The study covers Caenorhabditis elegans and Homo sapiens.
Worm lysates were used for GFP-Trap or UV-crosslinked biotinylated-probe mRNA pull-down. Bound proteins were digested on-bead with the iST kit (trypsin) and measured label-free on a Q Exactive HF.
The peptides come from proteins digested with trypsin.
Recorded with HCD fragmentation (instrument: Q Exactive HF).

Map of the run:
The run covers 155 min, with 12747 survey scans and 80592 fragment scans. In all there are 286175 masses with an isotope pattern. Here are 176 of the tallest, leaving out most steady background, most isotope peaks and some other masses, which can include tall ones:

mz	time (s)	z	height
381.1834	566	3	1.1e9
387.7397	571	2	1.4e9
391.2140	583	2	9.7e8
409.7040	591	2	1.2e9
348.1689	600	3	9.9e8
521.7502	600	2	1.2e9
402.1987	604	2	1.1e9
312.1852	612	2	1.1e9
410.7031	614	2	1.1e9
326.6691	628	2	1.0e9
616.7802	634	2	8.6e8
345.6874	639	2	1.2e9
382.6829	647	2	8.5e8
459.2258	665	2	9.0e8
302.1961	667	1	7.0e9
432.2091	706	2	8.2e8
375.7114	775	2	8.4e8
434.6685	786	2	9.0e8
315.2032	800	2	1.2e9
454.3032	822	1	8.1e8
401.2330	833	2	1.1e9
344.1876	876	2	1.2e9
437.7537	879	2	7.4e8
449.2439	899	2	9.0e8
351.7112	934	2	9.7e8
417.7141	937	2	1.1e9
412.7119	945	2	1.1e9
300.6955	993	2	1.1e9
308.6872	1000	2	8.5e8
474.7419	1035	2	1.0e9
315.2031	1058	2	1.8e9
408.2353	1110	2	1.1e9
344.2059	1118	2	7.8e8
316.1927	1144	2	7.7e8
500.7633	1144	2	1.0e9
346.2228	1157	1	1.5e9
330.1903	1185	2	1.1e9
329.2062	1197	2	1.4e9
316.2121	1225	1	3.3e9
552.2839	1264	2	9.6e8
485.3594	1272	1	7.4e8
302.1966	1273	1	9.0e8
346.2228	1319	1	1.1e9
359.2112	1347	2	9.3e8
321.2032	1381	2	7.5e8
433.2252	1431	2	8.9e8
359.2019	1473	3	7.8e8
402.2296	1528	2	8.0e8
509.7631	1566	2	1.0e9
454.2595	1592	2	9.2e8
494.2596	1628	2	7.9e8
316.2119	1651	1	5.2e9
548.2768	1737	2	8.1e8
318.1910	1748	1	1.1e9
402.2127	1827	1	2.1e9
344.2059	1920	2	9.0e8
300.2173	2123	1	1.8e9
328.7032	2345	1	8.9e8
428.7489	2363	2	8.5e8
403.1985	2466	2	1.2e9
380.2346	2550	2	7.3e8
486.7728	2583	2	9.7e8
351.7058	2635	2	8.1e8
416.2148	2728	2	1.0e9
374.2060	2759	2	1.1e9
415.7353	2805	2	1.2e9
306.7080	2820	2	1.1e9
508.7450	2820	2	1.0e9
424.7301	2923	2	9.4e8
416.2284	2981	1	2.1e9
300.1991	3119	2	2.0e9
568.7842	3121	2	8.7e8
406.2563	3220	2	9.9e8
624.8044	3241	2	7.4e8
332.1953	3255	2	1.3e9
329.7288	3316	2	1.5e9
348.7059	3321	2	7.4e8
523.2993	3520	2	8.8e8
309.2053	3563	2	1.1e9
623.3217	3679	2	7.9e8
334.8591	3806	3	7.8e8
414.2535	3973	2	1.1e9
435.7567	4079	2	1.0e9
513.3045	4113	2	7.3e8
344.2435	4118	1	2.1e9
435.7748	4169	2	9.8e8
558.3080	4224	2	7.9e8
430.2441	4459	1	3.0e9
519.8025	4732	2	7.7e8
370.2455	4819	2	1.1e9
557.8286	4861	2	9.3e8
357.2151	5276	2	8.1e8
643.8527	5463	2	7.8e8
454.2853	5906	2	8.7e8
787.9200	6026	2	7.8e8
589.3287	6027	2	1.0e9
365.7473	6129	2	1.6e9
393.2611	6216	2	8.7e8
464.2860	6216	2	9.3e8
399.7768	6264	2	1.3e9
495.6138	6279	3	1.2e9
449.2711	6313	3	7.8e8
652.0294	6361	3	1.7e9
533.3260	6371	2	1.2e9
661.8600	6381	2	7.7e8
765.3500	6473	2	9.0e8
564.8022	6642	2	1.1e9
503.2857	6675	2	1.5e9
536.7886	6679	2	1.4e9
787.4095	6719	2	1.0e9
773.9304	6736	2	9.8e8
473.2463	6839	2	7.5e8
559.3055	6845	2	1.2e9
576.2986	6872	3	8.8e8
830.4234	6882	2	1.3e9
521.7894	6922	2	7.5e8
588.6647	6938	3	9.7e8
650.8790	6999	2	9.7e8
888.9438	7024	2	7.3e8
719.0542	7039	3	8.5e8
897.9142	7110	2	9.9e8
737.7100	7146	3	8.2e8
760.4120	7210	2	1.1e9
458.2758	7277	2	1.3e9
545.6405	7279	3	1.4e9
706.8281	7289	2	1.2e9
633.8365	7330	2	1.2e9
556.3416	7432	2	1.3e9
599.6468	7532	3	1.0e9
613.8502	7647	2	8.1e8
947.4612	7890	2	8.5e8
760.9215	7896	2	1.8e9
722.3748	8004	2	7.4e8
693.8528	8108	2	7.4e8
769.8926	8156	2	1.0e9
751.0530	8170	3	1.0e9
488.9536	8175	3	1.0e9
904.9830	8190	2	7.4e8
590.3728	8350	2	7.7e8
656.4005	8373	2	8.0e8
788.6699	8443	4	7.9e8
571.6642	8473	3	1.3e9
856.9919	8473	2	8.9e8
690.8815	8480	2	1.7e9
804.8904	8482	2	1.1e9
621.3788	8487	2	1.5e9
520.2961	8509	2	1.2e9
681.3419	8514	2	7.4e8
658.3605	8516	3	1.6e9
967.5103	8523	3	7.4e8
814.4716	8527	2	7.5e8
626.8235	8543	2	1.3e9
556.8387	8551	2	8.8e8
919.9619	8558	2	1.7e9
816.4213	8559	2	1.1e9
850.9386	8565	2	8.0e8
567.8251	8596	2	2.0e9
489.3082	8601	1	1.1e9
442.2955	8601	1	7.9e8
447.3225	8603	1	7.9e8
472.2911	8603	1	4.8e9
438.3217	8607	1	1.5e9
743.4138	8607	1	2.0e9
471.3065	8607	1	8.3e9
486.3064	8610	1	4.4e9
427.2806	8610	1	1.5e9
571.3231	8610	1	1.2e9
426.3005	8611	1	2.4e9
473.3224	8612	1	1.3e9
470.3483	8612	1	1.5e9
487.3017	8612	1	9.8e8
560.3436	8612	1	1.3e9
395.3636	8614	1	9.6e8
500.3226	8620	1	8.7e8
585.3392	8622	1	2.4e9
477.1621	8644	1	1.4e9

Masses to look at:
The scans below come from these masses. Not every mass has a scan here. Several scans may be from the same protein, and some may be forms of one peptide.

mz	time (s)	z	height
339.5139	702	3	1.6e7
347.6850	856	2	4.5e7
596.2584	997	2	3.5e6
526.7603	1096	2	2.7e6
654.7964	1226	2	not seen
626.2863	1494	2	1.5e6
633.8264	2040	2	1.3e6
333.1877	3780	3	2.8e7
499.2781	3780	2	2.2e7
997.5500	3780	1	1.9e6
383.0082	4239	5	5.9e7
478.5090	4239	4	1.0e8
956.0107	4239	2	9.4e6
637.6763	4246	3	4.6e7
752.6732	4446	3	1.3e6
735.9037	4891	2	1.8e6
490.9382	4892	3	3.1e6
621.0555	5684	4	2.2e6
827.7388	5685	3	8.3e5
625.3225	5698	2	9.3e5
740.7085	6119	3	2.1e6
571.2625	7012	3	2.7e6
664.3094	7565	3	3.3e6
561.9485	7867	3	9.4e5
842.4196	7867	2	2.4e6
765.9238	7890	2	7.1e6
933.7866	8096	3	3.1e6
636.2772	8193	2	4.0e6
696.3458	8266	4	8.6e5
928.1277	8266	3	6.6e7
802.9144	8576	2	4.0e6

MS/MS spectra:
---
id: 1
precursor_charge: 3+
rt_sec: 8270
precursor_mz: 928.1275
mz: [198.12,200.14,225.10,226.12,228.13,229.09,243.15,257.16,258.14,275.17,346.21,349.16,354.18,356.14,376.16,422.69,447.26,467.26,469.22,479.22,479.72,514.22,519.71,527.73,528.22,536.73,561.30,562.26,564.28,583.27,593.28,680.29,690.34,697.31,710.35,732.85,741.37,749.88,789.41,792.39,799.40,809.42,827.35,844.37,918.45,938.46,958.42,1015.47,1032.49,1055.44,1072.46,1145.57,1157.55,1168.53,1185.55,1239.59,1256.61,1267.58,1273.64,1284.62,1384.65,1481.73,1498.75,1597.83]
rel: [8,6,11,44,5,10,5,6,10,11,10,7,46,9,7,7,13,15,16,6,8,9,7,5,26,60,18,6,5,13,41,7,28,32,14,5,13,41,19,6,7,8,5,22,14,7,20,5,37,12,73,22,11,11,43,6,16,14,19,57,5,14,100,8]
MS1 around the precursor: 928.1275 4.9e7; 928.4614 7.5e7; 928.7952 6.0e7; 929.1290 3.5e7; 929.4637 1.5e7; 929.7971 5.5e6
Annotation: 275.17 [y2], 346.21 [y3], 447.26 [y4], 561.30 [y5], 690.34 [y6], 789.41 [y7], 918.45 [y8], 1032.49 [y9], 1145.57 [y10], 1273.64 [y11], 1498.75 [y13], 749.88 [y13++], 1597.83 [y14], 225.10 [b2], 356.14 [b3], 469.22 [b4], 583.27 [b5], 697.31 [b6], 349.16 [b6++], 844.37 [b7], 422.69 [b7++], 958.42 [b8], 479.72 [b8++], 1072.46 [b9], 536.73 [b9++], 1185.55 [b10], 593.28 [b10++], 1284.62 [b11], 257.16 [y2-H2O], 258.14 [y2-NH3], 1015.47 [y9-NH3], 1256.61 [y11-NH3], 1481.73 [y13-NH3], 741.37 [y13-NH3++], 680.29 [b6-NH3], 827.35 [b7-NH3], 1055.44 [b9-NH3], 527.73 [b9-H2O++], 528.22 [b9-NH3++], 1168.53 [b10-NH3], 1267.58 [b11-NH3], 1157.55 [a10], 198.12 [int(PQ-CO)], 200.14 [int(LN-CO)], 226.12 [int(PQ)], 228.13 [int(LN)], 229.09 [int(NN)], 354.18 [int(PQQ)], 376.16 [int(NNF)], 467.26 [int(PQQL)], 710.35 [int(PQQLNE)]
Matches:
#1 HSMLNNFNNIVPQQLNEVENTAQK (99%)

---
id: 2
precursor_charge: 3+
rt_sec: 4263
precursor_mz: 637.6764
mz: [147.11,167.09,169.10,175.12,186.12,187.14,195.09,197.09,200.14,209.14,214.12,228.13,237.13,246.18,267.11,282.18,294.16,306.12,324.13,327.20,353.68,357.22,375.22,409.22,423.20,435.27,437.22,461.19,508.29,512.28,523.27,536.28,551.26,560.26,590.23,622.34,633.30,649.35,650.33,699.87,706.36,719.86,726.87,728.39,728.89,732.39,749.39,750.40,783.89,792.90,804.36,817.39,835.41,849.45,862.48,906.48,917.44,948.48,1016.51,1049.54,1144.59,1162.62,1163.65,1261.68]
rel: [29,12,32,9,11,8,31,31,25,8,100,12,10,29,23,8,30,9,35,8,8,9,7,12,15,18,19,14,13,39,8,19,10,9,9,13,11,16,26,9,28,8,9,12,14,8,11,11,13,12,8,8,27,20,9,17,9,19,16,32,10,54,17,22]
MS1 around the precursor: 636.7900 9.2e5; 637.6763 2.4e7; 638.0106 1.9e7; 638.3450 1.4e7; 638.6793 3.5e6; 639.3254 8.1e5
Annotation: 147.11 [y1], 246.18 [y2], 375.22 [y3], 512.28 [y4], 649.35 [y5], 706.36 [y6], 353.68 [y6++], 835.41 [y7], 948.48 [y8], 1049.54 [y9], 1162.62 [y10], 1261.68 [y11], 699.87 [y12++], 728.39 [y13++], 792.90 [y14++], 849.45 [y15++], 906.48 [y16++], 214.12 [b2], 327.20 [b3], 650.33 [b6], 749.39 [b7], 862.48 [b8], 357.22 [y3-H2O], 817.39 [y7-H2O], 1144.59 [y10-H2O], 622.34 [y11-H2O++], 783.89 [y14-H2O++], 197.09 [b2-NH3], 633.30 [b6-NH3], 186.12 [a2], 167.09 [int(GH-CO)], 195.09 [int(GH)], 200.14 [int(NL-CO)], 209.14 [int(HV-CO)], 228.13 [int(NL)], 237.13 [int(HV)], 267.11 [int(HE)], 294.16 [int(GHV)], 306.12 [int(EGH-H2O)], 324.13 [int(EGH)], 423.20 [int(EGHV)], 437.22 [int(LEGH)], 461.19 [int(EGHH)], 728.89 [y13++ isotope]
Matches:
#1 VNLEGHVLTIEGHHEVK (99%)

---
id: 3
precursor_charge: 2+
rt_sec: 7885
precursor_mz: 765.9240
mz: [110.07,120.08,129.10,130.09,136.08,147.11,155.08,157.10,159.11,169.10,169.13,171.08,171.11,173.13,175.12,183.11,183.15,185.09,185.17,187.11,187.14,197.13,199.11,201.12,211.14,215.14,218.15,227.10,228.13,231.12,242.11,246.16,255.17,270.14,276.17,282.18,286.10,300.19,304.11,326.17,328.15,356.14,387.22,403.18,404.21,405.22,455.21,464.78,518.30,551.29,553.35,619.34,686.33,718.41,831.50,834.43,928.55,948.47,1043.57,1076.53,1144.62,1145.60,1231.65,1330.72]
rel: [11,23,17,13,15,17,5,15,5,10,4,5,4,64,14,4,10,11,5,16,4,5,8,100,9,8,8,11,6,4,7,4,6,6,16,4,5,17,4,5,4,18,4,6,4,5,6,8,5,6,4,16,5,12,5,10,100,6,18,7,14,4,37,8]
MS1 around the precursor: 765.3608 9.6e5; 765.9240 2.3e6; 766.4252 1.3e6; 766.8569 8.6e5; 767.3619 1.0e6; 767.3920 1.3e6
Annotation: 175.12 [y1], 276.17 [y2], 405.22 [y3], 518.30 [y4], 619.34 [y5], 718.41 [y6], 831.50 [y7], 928.55 [y8], 464.78 [y8++], 1043.57 [y9], 1144.62 [y10], 1231.65 [y11], 1330.72 [y12], 201.12 [b2], 300.19 [b3], 387.22 [b4], 183.11 [b2-H2O], 282.18 [b3-H2O], 173.13 [a2], 159.11 [int(VS-CO)], 169.10 [int(VS-H2O)], 183.15 [int(PI-CO)], 187.11 [int(VS)], 187.14 [int(TL-CO)], 197.13 [int(TL-H2O)], 211.14 [int(PI)], 215.14 [int(TL)], 286.10 [int(STD-H2O)], 304.11 [int(STD)], 326.17 [int(DPI)]
Matches:
#1 SLVSTDPIVTLETR (99%)

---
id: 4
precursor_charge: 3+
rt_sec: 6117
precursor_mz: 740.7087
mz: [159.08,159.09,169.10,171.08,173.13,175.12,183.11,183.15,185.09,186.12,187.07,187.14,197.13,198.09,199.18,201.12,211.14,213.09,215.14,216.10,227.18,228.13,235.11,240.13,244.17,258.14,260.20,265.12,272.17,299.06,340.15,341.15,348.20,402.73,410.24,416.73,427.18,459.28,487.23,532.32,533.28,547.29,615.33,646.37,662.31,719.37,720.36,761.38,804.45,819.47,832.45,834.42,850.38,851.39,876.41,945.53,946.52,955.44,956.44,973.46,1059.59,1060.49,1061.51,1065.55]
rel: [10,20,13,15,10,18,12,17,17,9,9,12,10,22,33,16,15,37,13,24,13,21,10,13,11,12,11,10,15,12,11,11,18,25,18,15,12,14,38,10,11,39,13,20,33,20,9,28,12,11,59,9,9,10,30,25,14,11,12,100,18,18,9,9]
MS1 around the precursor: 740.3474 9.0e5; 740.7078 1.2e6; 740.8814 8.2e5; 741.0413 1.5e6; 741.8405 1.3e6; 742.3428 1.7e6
Annotation: 547.29 [y5], 662.31 [y6], 761.38 [y7], 876.41 [y8], 973.46 [y9], 487.23 [y9++], 1060.49 [y10], 211.14 [b2], 532.32 [b5], 646.37 [b6], 832.45 [b7], 416.73 [b7++], 945.53 [b8], 258.14 [y2-NH3], 956.44 [y9-NH3], 183.15 [a2], 185.09 [int(SP)], 198.09 [int(NT-H2O)], 213.09 [int(PD)], 216.10 [int(NT)], 228.13 [int(IN)], 427.18 [int(PDVD)], 533.28 [int(PIHAN)], 719.37 [int(PIHANW)], 159.09 [imm. W]
Matches:
#1 IPIHANWINTSPDVDGNTQK (99%)

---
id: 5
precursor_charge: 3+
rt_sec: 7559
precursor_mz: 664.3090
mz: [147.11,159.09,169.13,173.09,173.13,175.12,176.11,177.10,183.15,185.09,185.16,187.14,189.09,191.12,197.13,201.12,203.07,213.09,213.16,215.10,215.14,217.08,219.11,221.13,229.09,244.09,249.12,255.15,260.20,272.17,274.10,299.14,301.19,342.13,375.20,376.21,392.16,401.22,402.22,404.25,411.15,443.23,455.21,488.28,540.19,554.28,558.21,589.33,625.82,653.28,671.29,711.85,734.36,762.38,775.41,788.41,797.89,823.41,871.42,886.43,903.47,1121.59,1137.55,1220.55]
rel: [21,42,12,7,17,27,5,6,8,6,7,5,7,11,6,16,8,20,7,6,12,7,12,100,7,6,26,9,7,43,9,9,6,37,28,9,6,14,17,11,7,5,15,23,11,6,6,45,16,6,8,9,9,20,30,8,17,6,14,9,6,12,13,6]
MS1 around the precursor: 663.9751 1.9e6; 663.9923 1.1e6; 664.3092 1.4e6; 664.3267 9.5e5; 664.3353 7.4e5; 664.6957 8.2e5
Annotation: 175.12 [y1], 375.20 [y3], 488.28 [y4], 589.33 [y5], 775.41 [y6], 903.47 [y7], 1220.55 [y10], 217.08 [b2], 558.21 [b5], 671.29 [b6], 886.43 [y7-NH3], 443.23 [y7-H2O++], 411.15 [b4-H2O], 540.19 [b5-H2O], 653.28 [b6-H2O], 189.09 [a2], 342.13 [int(PDE)], 401.22 [int(WTL)], 455.21 [int(PDEI)], 554.28 [int(PDEIV)], 159.09 [imm. W]
Matches:
#1 ESPDEIVDSDQWTLAER at M+1 (99%)

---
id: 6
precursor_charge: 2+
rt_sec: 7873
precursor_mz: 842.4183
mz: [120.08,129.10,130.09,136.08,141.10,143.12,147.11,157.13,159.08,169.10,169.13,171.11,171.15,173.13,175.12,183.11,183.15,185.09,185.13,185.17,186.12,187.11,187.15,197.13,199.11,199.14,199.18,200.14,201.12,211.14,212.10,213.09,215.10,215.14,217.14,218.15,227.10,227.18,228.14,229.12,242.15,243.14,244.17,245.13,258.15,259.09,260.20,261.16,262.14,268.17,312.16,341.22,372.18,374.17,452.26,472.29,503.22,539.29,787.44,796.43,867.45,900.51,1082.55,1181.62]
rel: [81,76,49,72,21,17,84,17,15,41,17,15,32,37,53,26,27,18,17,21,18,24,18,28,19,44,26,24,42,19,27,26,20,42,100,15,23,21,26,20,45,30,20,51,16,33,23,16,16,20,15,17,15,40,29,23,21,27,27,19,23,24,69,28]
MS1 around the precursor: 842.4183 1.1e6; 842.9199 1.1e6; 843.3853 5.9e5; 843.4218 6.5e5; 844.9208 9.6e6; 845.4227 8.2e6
Annotation: 147.11 [y1], 218.15 [y2], 452.26 [y4], 539.29 [y5], 796.43 [y8], 867.45 [y9], 1082.55 [y12], 1181.62 [y13], 245.13 [b2], 374.17 [b3], 503.22 [b4], 129.10 [y1-H2O], 130.09 [y1-NH3], 200.14 [y2-H2O], 201.12 [y2-NH3], 217.14 [a2], 258.15 [int(SAV)], 372.18 [int(LEE)], 120.08 [imm. F]
Matches:
#1 MLEEVGSAASAVSSFAK (99%)

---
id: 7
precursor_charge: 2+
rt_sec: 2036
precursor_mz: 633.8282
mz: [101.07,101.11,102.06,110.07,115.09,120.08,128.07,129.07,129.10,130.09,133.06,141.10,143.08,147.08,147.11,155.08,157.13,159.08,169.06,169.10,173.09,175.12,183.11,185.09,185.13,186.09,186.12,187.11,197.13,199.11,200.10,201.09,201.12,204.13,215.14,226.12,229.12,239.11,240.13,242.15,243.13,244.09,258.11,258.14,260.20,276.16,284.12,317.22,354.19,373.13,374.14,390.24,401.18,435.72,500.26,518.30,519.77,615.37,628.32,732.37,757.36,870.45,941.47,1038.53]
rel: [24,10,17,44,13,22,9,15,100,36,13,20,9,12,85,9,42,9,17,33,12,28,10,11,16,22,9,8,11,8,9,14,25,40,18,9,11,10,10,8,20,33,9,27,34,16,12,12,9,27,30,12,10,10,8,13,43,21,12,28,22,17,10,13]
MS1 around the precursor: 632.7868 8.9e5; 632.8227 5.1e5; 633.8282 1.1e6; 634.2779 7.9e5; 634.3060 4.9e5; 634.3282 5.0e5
Annotation: 175.12 [y1], 500.26 [y4], 628.32 [y5], 757.36 [y6], 870.45 [y7], 435.72 [y7++], 941.47 [y8], 1038.53 [y9], 519.77 [y9++], 229.12 [b2], 201.12 [a2], 101.07 [imm. Q], 102.06 [imm. E], 110.07 [imm. H]
Matches:
#1 IDPAIEQHTSR (99%)

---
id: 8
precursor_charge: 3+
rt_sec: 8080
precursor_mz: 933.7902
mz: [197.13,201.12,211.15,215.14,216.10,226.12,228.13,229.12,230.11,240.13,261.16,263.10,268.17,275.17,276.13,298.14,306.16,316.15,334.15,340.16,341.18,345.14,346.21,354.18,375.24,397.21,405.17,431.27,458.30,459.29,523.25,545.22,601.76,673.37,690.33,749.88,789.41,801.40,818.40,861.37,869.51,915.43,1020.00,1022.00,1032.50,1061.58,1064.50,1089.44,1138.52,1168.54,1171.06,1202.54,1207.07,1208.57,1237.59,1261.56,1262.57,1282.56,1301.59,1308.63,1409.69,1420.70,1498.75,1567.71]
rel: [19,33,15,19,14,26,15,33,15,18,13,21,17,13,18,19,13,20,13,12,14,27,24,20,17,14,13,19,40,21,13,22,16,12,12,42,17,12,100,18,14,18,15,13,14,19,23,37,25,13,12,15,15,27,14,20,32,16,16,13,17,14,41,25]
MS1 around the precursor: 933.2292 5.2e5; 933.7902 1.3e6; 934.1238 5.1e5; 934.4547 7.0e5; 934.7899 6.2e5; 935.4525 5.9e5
Annotation: 275.17 [y2], 346.21 [y3], 690.33 [y6], 789.41 [y7], 1032.50 [y9], 1498.75 [y13], 749.88 [y13++], 861.37 [b7], 1089.44 [b9], 545.22 [b9++], 1202.54 [b10], 601.76 [b10++], 1301.59 [b11], 1138.52 [b10-CH4SO], 1237.59 [b11-CH4SO], 1168.54 [b20-NH3++], 345.14 [int(ENT)], 354.18 [int(PQQ)]
Matches:
#1 HSM[Oxidation]LN[Deamidated]NFNNIVPQQLNEVENTAQK (35%)
#2 HSM[Oxidation]LNN[Deamidated]FNNIVPQQLNEVENTAQK (30%)
#3 HSM[Oxidation]LNNFNN[Deamidated]IVPQQLNEVENTAQK (10%)
#4 HSM[Oxidation]LNNFN[Deamidated]NIVPQQLNEVENTAQK (5%)
#5 something else (20%)
The peaks do not settle the modification site.

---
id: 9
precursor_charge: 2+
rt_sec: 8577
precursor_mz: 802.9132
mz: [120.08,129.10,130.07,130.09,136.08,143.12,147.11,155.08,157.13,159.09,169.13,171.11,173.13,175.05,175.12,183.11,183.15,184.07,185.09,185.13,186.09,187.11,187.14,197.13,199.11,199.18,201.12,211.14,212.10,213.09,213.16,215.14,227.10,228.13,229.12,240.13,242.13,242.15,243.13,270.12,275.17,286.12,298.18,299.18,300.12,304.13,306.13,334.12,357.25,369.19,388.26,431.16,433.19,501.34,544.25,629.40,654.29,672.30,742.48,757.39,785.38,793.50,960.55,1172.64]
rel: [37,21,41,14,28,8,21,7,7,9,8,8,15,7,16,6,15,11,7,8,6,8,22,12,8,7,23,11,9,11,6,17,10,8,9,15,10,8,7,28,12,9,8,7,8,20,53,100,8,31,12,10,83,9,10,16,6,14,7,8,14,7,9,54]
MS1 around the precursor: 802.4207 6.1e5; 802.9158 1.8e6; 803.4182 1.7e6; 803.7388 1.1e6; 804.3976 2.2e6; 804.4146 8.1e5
Annotation: 147.11 [y1], 275.17 [y3], 388.26 [y4], 501.34 [y5], 629.40 [y7], 742.48 [y8], 960.55 [y10], 1172.64 [y12], 334.12 [b2], 433.19 [b3], 129.10 [y1-H2O], 130.09 [y1-NH3], 201.12 [y2-NH3], 270.12 [b2-CH4SO], 369.19 [b3-CH4SO], 306.13 [a2], 143.12 [int(IG-CO)], 157.13 [int(AL-CO)], 169.13 [int(VP-CO)], 171.11 [int(IG)], 185.09 [int(PD-CO)], 185.13 [int(AL)], 197.13 [int(VP)], 213.09 [int(PD)], 300.12 [int(PDS)], 431.16 [int(PDSM)], 544.25 [int(PDSMI)], 159.09 [imm. W]
Matches:
#1 M[Oxidation]WVPDSMIGALIGAK (99%)

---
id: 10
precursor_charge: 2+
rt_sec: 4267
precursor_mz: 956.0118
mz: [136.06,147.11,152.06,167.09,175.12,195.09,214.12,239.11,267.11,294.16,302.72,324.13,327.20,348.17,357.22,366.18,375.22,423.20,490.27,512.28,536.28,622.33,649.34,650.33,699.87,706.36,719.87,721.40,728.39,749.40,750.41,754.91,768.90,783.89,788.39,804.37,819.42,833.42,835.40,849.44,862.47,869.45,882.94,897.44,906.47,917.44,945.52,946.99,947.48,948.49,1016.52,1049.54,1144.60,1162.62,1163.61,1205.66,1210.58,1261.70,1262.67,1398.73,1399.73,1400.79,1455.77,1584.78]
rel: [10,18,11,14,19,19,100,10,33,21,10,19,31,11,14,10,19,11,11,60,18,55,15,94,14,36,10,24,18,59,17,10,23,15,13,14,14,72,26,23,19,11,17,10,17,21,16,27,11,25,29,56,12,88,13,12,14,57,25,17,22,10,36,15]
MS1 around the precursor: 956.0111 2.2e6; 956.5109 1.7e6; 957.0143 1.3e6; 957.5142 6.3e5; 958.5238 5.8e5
The same neutral mass as scan 2, at another charge and at about the same time. Recurring here: scan 2's y8, y9, y10, y11, y12++, y13++, y15++ and y16++.
Annotation: 147.11 [y1], 375.22 [y3], 512.28 [y4], 649.34 [y5], 706.36 [y6], 835.40 [y7], 948.49 [y8], 1049.54 [y9], 1162.62 [y10], 1261.70 [y11], 1398.73 [y12], 699.87 [y12++], 1455.77 [y13], 728.39 [y13++], 1584.78 [y14], 849.44 [y15++], 906.47 [y16++], 214.12 [b2], 327.20 [b3], 650.33 [b6], 749.40 [b7], 862.47 [b8], 1205.66 [b11], 1262.67 [b12], 1399.73 [b13], 768.90 [b14++], 833.42 [b15++], 882.94 [b16++], 357.22 [y3-H2O], 1144.60 [y10-H2O], 622.33 [y11-H2O++], 719.87 [y13-NH3++], 783.89 [y14-H2O++], 945.52 [b9-H2O], 721.40 [a7], 946.99 [p-H2O++], 947.48 [p-NH3++], 167.09 [int(GH-CO)], 195.09 [int(GH)], 239.11 [int(HE-CO)], 267.11 [int(HE)], 294.16 [int(GHV)], 324.13 [int(EGH)], 348.17 [int(HEV-H2O)], 366.18 [int(HEV)], 423.20 [int(EGHV)]
Matches:
#1 VNLEGHVLTIEGHHEVK (99%)

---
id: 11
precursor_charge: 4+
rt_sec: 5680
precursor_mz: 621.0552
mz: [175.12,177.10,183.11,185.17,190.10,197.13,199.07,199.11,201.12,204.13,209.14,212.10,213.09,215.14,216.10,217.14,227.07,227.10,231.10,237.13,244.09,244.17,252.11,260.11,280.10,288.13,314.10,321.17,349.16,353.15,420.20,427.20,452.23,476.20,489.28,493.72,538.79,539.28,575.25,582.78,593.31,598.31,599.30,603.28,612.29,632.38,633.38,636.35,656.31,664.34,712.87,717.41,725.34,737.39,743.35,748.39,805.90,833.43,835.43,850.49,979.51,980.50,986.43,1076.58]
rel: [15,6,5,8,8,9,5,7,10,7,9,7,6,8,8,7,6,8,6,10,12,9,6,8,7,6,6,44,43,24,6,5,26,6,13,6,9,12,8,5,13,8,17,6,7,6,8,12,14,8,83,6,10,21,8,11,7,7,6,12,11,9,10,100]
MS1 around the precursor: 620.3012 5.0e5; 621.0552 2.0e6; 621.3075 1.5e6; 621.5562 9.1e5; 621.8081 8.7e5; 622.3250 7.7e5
Annotation: 175.12 [y1], 489.28 [y4], 636.35 [y5], 737.39 [y6], 1076.58 [y9], 538.79 [y9++], 664.34 [y12++], 712.87 [y13++], 748.39 [y14++], 805.90 [y15++], 216.10 [b2], 353.15 [b3], 452.23 [b4], 599.30 [b5], 656.31 [b6], 743.35 [b7], 986.43 [b9], 493.72 [b9++], 598.31 [y10-H2O++], 199.07 [b2-NH3], 725.34 [b7-H2O], 427.20 [b8-H2O++], 197.13 [int(IT-H2O)], 199.11 [int(PE-CO)], 209.14 [int(HV-CO)], 212.10 [int(PGG)], 215.14 [int(IT)], 227.10 [int(PE)], 237.13 [int(HV)], 244.09 [int(QD)], 252.11 [int(GGH)], 349.16 [int(PGGH)], 575.25 [int(PGGHPE)], 539.28 [y9++ isotope]
Matches:
#1 NTHVFGSQDAPGGHPEITFTNVR (99%)

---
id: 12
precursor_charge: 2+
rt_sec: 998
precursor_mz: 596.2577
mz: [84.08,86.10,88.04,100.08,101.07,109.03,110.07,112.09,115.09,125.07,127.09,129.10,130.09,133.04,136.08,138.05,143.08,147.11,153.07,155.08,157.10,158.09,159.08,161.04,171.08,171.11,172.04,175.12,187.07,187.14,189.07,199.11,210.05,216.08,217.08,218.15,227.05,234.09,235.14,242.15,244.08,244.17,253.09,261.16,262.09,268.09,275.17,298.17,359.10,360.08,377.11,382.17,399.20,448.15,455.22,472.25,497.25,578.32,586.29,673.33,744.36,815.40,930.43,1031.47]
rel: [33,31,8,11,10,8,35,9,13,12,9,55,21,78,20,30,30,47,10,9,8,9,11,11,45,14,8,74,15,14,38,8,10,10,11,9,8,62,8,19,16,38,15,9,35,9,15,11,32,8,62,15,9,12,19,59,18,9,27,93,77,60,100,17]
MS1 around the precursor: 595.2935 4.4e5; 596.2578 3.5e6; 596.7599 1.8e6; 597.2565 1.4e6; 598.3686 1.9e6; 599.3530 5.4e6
Annotation: 175.12 [y1], 472.25 [y4], 586.29 [y5], 673.33 [y6], 744.36 [y7], 815.40 [y8], 930.43 [y9], 1031.47 [y10], 262.09 [b2], 377.11 [b3], 448.15 [b4], 158.09 [y1-NH3], 455.22 [y4-NH3], 399.20 [y8-H2O++], 244.08 [b2-H2O], 359.10 [b3-H2O], 133.04 [a1], 234.09 [a2], 115.09 [int(AA-CO)], 143.08 [int(AA)], 159.08 [int(AS)], 187.07 [int(DA)], 217.08 [int(TD)], 88.04 [imm. D], 112.09 [imm. R-NH3]
Matches:
#1 C[Carbamidomethyl]TDAASNPAER (99%)

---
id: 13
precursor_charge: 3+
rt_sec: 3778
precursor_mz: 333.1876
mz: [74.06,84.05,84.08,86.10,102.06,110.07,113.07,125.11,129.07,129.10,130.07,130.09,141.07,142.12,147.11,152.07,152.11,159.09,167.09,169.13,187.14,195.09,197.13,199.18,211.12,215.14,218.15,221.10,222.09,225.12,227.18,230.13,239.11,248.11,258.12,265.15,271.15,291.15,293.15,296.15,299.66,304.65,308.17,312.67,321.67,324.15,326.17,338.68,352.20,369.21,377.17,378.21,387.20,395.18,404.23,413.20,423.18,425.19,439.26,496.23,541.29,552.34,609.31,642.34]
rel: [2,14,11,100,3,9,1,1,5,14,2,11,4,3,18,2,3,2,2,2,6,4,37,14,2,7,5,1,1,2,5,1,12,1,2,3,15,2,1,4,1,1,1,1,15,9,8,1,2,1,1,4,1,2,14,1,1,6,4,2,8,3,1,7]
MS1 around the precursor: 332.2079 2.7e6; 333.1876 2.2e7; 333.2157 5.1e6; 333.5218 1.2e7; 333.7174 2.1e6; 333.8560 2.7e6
Annotation: 147.11 [y1], 74.06 [y1++], 218.15 [y2], 404.23 [y3], 541.29 [y4], 271.15 [y4++], 642.34 [y5], 321.67 [y5++], 378.21 [y6++], 129.10 [y1-H2O], 130.09 [y1-NH3], 387.20 [y3-NH3], 312.67 [y5-H2O++], 369.21 [y6-H2O++], 225.12 [b2-H2O], 439.26 [b4-H2O], 102.06 [a1], 215.14 [a2], 199.18 [int(LL-CO)], 211.12 [int(TH-CO)], 221.10 [int(TH-H2O)], 227.18 [int(LL)], 230.13 [int(WA-CO)], 239.11 [int(TH)], 258.12 [int(WA)], 296.15 [int(HW-CO)], 324.15 [int(HW)], 352.20 [int(LTH)], 395.18 [int(HWA)], 425.19 [int(THW)], 496.23 [int(THWA)], 84.05 [imm. E-H2O], 84.08 [imm. K-NH3], 86.10 [imm. L/I], 110.07 [imm. H], 159.09 [imm. W]
Matches:
#1 ELLTHWAK (99%)

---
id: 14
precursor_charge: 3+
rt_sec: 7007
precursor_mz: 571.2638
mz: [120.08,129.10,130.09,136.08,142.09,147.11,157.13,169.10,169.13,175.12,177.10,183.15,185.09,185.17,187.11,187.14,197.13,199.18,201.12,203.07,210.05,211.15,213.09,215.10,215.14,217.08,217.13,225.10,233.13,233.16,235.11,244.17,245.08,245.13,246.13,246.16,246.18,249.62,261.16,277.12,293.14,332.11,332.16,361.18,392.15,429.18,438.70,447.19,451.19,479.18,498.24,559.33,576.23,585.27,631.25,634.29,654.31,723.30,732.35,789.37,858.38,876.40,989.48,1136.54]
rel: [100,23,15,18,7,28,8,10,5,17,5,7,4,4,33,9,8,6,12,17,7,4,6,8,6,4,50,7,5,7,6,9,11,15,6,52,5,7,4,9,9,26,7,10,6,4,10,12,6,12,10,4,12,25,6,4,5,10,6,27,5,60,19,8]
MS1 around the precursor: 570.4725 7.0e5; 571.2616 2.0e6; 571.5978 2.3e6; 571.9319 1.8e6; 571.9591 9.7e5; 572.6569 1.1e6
Annotation: 175.12 [y1], 246.16 [y2], 361.18 [y3], 498.24 [y4], 249.62 [y4++], 585.27 [y5], 293.14 [y5++], 732.35 [y6], 789.37 [y7], 876.40 [y8], 438.70 [y8++], 989.48 [y9], 1136.54 [y10], 245.13 [b2], 332.16 [b3], 447.19 [b4], 576.23 [b5], 723.30 [b6], 858.38 [y8-H2O], 429.18 [b4-H2O], 217.13 [a2], 201.12 [int(IS)], 203.07 [int(SD)], 217.08 [int(DE-CO)], 225.10 [int(SH)], 233.16 [int(FI-CO)], 235.11 [int(FS)], 245.08 [int(DE)], 261.16 [int(FI)], 277.12 [int(EF)], 332.11 [int(SDE)], 392.15 [int(DEF)], 479.18 [int(FSDE)], 120.08 [imm. F]
Matches:
#1 PFSDEFISGFSHDAR (99%)

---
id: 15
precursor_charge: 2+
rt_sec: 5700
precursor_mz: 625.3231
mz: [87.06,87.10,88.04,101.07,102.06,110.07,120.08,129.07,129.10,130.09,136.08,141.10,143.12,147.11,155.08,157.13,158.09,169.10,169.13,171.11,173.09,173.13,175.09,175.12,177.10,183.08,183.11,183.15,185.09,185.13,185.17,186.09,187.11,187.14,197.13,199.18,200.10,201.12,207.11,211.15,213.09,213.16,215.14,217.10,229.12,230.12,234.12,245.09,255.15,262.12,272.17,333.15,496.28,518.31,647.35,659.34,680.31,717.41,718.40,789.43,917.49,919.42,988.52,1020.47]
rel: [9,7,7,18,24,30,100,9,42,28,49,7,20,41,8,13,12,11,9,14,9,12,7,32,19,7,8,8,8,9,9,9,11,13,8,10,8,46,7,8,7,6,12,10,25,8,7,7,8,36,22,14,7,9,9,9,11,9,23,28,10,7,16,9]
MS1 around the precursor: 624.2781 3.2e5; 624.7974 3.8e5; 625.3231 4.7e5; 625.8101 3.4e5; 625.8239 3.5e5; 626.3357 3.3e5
Annotation: 175.12 [y1], 272.17 [y2], 518.31 [y4], 647.35 [y5], 718.40 [y6], 789.43 [y7], 917.49 [y8], 988.52 [y9], 262.12 [b2], 333.15 [b3], 158.09 [y1-NH3], 255.15 [y2-NH3], 245.09 [b2-NH3], 234.12 [a2], 87.06 [imm. N], 101.07 [imm. Q], 102.06 [imm. E], 120.08 [imm. F]
Matches:
#1 FNAQAAEFVPR (99%)

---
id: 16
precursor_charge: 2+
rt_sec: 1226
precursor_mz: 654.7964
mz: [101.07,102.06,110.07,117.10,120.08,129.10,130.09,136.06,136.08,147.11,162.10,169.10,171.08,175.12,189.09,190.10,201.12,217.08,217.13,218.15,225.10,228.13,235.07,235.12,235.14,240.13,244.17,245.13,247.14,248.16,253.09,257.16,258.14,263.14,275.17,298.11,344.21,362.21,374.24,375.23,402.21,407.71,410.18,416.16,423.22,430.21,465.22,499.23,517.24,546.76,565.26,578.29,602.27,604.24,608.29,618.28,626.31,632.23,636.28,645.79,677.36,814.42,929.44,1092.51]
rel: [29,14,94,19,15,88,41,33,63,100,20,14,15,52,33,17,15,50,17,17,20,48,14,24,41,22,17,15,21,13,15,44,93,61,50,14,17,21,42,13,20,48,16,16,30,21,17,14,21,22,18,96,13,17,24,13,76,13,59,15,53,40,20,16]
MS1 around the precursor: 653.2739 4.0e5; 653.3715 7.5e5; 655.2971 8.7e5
Annotation: 175.12 [y1], 578.29 [y5], 677.36 [y6], 814.42 [y7], 407.71 [y7++], 929.44 [y8], 465.22 [y8++], 1092.51 [y9], 546.76 [y9++], 217.08 [b2], 632.23 [b5], 602.27 [y10-H2O++], 189.09 [a2], 604.24 [a5], 645.79 [p-H2O++], 416.16 [int(YDH)], 102.06 [imm. E], 110.07 [imm. H], 136.08 [imm. Y]
Matches:
#1 SEYDHVSNTTR (99%)

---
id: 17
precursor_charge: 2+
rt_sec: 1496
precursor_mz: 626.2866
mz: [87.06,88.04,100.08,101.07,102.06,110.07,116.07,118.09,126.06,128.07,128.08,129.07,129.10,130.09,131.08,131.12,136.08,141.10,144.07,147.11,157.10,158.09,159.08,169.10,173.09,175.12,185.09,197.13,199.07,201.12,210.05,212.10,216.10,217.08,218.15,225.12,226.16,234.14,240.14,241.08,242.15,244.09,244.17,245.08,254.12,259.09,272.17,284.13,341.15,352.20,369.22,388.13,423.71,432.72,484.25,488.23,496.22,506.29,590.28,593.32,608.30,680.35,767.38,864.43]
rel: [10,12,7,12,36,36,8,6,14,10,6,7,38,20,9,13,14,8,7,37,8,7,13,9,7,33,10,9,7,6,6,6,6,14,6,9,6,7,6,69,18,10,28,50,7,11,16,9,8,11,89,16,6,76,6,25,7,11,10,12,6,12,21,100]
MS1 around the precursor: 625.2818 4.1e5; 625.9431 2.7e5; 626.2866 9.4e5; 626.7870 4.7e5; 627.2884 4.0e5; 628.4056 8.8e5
Annotation: 175.12 [y1], 272.17 [y2], 369.22 [y3], 506.29 [y4], 593.32 [y5], 680.35 [y6], 767.38 [y7], 864.43 [y8], 432.72 [y8++], 144.07 [b1], 259.09 [b2], 388.13 [b3], 158.09 [y1-NH3], 352.20 [y3-NH3], 423.71 [y8-H2O++], 488.23 [y9-H2O++], 241.08 [b2-H2O], 116.07 [a1], 157.10 [int(PS-CO)], 185.09 [int(PS)], 217.08 [int(DE-CO)], 245.08 [int(DE)], 496.22 [int(PSSSH)], 88.04 [imm. D], 102.06 [imm. E], 110.07 [imm. H]
Matches:
#1 [Acetyl]-TDEPSSSHPPR (99%)

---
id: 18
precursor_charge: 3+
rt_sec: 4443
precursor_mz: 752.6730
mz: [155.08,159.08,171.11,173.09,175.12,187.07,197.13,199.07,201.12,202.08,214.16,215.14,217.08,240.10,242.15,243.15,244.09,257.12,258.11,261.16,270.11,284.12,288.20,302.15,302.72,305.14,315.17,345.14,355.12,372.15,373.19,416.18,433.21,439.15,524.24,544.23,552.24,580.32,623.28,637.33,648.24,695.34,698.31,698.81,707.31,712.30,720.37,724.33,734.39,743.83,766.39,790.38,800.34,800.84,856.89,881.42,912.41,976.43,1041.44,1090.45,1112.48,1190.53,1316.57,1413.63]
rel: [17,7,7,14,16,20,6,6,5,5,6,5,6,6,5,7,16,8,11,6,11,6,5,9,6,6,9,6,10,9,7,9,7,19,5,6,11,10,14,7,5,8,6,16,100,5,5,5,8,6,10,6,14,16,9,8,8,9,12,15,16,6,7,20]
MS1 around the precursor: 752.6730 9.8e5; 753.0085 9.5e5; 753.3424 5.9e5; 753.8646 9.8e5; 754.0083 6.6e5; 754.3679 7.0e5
Annotation: 261.16 [y2], 580.32 [y4], 766.39 [y6], 881.42 [y7], 1041.44 [y8], 1112.48 [y9], 1316.57 [y11], 1413.63 [y12], 707.31 [y12++], 800.34 [y14++], 856.89 [y15++], 173.09 [b2], 416.18 [b4], 544.23 [b5], 243.15 [y2-H2O], 698.31 [y12-H2O++], 912.41 [y16-NH3++], 976.43 [y17-NH3++], 155.08 [b2-H2O], 270.11 [b3-H2O], 159.08 [int(GE-CO)], 171.11 [int(IG)], 187.07 [int(GE)], 199.07 [int(TD-H2O)], 214.16 [int(QI-CO)], 217.08 [int(TD)], 242.15 [int(QI)], 244.09 [int(DQ)], 257.12 [int(QQ)], 284.12 [int(GEP)], 302.15 [int(PGF)], 345.14 [int(TDQ)], 372.15 [int(DQQ)], 373.19 [int(PGFA)], 648.24 [int(PGFAC[Carbamidomethyl]D)], 800.84 [y14++ isotope]
Matches:
#1 ATDQQIGEPGFAC[Carbamidomethyl]DADRYNK (99%)

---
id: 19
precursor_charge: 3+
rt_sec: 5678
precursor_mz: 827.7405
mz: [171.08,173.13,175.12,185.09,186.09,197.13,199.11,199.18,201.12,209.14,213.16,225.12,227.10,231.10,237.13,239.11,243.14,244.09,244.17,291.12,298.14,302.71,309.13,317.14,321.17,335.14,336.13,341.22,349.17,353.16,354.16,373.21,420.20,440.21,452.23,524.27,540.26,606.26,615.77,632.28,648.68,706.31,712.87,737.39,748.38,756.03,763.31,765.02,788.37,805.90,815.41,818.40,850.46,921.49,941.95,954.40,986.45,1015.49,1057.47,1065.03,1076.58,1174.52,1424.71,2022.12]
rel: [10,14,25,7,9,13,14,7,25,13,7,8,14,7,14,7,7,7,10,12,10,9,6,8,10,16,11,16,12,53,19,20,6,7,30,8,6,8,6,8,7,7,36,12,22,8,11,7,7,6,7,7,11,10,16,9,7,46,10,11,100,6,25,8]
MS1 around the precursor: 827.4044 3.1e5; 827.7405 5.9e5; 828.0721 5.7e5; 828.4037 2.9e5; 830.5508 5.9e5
Same neutral mass as scan 11, at another charge and at about the same time. Shared peaks include scan 11's b4, b9, y1, y6, y9, y13++, y14++ and y15++.
Annotation: 175.12 [y1], 737.39 [y6], 850.46 [y7], 1076.58 [y9], 1424.71 [y13], 712.87 [y13++], 748.38 [y14++], 805.90 [y15++], 941.95 [y18++], 1015.49 [y19++], 1065.03 [y20++], 756.03 [y21+++], 353.16 [b3], 452.23 [b4], 986.45 [b9], 1057.47 [b10], 335.14 [b3-H2O], 336.13 [b3-NH3], 199.11 [int(PE-CO)], 209.14 [int(HV-CO)], 225.12 [int(EI-H2O)], 227.10 [int(PE)], 237.13 [int(HV)], 239.11 [int(TH)], 243.14 [int(EI)], 244.09 [int(QD)]
Matches:
#1 NTHVFGSQDAPGGHPEITFTNVR (90%)

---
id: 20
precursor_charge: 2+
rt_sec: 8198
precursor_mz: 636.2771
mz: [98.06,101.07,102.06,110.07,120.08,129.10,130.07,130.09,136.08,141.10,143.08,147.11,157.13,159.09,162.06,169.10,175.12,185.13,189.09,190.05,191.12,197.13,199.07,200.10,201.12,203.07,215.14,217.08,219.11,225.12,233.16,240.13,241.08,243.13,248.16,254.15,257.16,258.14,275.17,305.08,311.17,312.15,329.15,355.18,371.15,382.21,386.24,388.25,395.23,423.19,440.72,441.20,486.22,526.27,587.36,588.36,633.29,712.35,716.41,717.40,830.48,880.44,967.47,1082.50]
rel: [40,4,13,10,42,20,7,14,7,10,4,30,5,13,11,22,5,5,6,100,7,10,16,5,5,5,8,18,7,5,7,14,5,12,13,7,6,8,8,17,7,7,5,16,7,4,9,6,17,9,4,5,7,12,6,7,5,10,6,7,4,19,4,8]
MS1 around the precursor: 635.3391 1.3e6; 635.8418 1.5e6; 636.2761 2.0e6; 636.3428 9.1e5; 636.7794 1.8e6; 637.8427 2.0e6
Annotation: 147.11 [y1], 248.16 [y2], 395.23 [y3], 526.27 [y4], 712.35 [y5], 880.44 [y7], 440.72 [y7++], 967.47 [y8], 1082.50 [y9], 190.05 [b1], 305.08 [b2], 129.10 [y1-H2O], 130.09 [y1-NH3], 241.08 [b2-CH4SO], 162.06 [a1], 141.10 [int(PA-CO)], 169.10 [int(PA)], 203.07 [int(DS)], 355.18 [int(PAW)], 486.22 [int(PAWM)], 633.29 [int(PAWMF)], 120.08 [imm. F], 159.09 [imm. W]
Matches:
#1 [Acetyl]-M[Oxidation]DSPAWMFTK (99%)

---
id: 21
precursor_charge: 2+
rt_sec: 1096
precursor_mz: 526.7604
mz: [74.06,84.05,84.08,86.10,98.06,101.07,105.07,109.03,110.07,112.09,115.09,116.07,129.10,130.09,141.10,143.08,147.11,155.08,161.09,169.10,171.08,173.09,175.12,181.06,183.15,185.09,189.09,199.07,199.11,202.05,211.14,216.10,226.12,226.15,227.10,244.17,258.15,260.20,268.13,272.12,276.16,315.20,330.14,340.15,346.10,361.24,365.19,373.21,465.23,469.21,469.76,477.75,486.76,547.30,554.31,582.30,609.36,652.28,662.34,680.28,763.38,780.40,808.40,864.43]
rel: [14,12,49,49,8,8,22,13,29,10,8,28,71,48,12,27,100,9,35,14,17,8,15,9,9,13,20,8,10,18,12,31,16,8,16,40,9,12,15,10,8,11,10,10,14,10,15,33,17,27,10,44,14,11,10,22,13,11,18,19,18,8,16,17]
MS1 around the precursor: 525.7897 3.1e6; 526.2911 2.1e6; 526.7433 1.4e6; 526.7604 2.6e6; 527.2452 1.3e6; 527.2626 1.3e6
Annotation: 147.11 [y1], 260.20 [y2], 361.24 [y3], 547.30 [y5], 662.34 [y6], 763.38 [y7], 864.43 [y8], 189.09 [b2], 129.10 [y1-H2O], 130.09 [y1-NH3], 171.08 [b2-H2O], 272.12 [b3-H2O], 161.09 [a2], 74.06 [imm. T], 84.05 [imm. E-H2O], 84.08 [imm. K-NH3], 86.10 [imm. L/I]
Matches:
#1 STTTDGETIK (99%)

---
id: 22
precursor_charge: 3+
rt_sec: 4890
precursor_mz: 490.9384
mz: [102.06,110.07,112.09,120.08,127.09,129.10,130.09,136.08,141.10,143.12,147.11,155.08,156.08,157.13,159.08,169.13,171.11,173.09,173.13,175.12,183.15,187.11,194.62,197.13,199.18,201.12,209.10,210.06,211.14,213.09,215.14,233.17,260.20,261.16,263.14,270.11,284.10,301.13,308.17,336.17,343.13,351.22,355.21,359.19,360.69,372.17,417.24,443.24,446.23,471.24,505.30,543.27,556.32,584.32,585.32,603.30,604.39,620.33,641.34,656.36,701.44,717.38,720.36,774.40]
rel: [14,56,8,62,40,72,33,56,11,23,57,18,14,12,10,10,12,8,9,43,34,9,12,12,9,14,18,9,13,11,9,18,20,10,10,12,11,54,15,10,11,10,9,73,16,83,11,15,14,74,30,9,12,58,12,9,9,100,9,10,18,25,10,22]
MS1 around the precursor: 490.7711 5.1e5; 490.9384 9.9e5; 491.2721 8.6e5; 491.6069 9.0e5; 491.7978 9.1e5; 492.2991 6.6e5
Annotation: 147.11 [y1], 260.20 [y2], 505.30 [y5], 620.33 [y6], 717.38 [y7], 359.19 [y7++], 774.40 [y8], 301.13 [b2], 372.17 [b3], 471.24 [b4], 584.32 [b5], 129.10 [y1-H2O], 130.09 [y1-NH3], 603.30 [y6-NH3], 443.24 [a4], 556.32 [a5], 127.09 [int(GP-CO)], 143.12 [int(AV-CO)], 155.08 [int(GP)], 171.11 [int(AV)], 197.13 [int(TI-H2O)], 209.10 [int(HA)], 213.09 [int(PN[Deamidated])], 215.14 [int(TI)], 270.11 [int(GPN[Deamidated])], 308.17 [int(HAV)], 110.07 [imm. H], 136.08 [imm. Y]
Matches:
#1 YHAVIIGPN[Deamidated]GSTIK (99%)

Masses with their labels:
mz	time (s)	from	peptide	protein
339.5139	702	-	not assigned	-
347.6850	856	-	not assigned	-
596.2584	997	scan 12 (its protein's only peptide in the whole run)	C[Carbamidomethyl]TDAASNPAER	Secreted protein (Q9XWU9) (rests on one peptide)
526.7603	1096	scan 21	STTTDGETIK	N-alpha-acetyltransferase 40 (Q95X11)
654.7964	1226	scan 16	SEYDHVSNTTR	ifa-4
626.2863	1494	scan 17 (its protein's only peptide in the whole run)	[Acetyl]-TDEPSSSHPPR	C06H5.6 (rests on one peptide)
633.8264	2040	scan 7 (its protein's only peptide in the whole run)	IDPAIEQHTSR	tre-3 (rests on one peptide)
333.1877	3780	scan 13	ELLTHWAK	C16A3.5
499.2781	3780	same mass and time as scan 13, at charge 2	ELLTHWAK	C16A3.5
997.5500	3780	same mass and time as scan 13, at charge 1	ELLTHWAK	C16A3.5
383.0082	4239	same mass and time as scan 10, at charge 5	VNLEGHVLTIEGHHEVK	sip-1
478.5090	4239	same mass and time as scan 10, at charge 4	VNLEGHVLTIEGHHEVK	sip-1
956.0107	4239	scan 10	VNLEGHVLTIEGHHEVK	sip-1
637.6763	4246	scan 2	VNLEGHVLTIEGHHEVK	sip-1
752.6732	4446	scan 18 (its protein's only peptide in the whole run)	ATDQQIGEPGFAC[Carbamidomethyl]DADRYNK	SCP domain-containing protein (Q9XWP2) (rests on one peptide)
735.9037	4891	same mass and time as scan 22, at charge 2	YHAVIIGPN[Deamidated]GSTIK	imph-1
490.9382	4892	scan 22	YHAVIIGPN[Deamidated]GSTIK	imph-1
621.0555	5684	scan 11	NTHVFGSQDAPGGHPEITFTNVR	acds-10
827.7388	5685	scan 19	NTHVFGSQDAPGGHPEITFTNVR	acds-10
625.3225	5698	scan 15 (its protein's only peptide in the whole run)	FNAQAAEFVPR	lep-2 (rests on one peptide)
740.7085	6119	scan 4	IPIHANWINTSPDVDGNTQK	Protein-tyrosine-phosphatase (Q95XJ2)
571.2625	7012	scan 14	PFSDEFISGFSHDAR	cyn-4
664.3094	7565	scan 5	ESPDEIVDSDQWTLAER at M+1	C16A3.5
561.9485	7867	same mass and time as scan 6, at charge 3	MLEEVGSAASAVSSFAK	Protein-tyrosine-phosphatase (Q95XJ2)
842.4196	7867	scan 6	MLEEVGSAASAVSSFAK	Protein-tyrosine-phosphatase (Q95XJ2)
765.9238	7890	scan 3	SLVSTDPIVTLETR	Protein-tyrosine-phosphatase (Q95XJ2)
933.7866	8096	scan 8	HSM[Oxidation]LN[Deamidated]NFNNIVPQQLNEVENTAQK (only a guess)	sip-1, if the peptide is right
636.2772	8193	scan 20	[Acetyl]-M[Oxidation]DSPAWMFTK	C16A3.5
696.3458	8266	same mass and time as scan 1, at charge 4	HSMLNNFNNIVPQQLNEVENTAQK	sip-1
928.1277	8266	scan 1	HSMLNNFNNIVPQQLNEVENTAQK	sip-1
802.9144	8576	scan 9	M[Oxidation]WVPDSMIGALIGAK	imph-1

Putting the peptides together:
- Scans 1, 2 and 10: 2 peptides of Stress-induced protein 1 (sip-1, Q20363). These scans cover residues 29-52 and 69-85 of its 159 residues. Scan 8 may belong here too.
- Scans 3, 4 and 6: 3 peptides of Protein-tyrosine-phosphatase (CELE_Y69A2AR.19, Q95XJ2). These scans cover residues 239-252, 691-707 and 1044-1063 of its 1338 residues.
- Scans 5, 13 and 20: 3 peptides of NADH dehydrogenase [ubiquinone] 1 beta subcomplex subunit 9 (C16A3.5, Q18036). These scans cover residues 1-10, 99-115 and 131-138 of its 163 residues.
- Scans 9 and 22: 2 peptides of K Homology domain-containing protein (imph-1, K8FE02). These scans cover residues 321-334 and 571-585 of its 854 residues.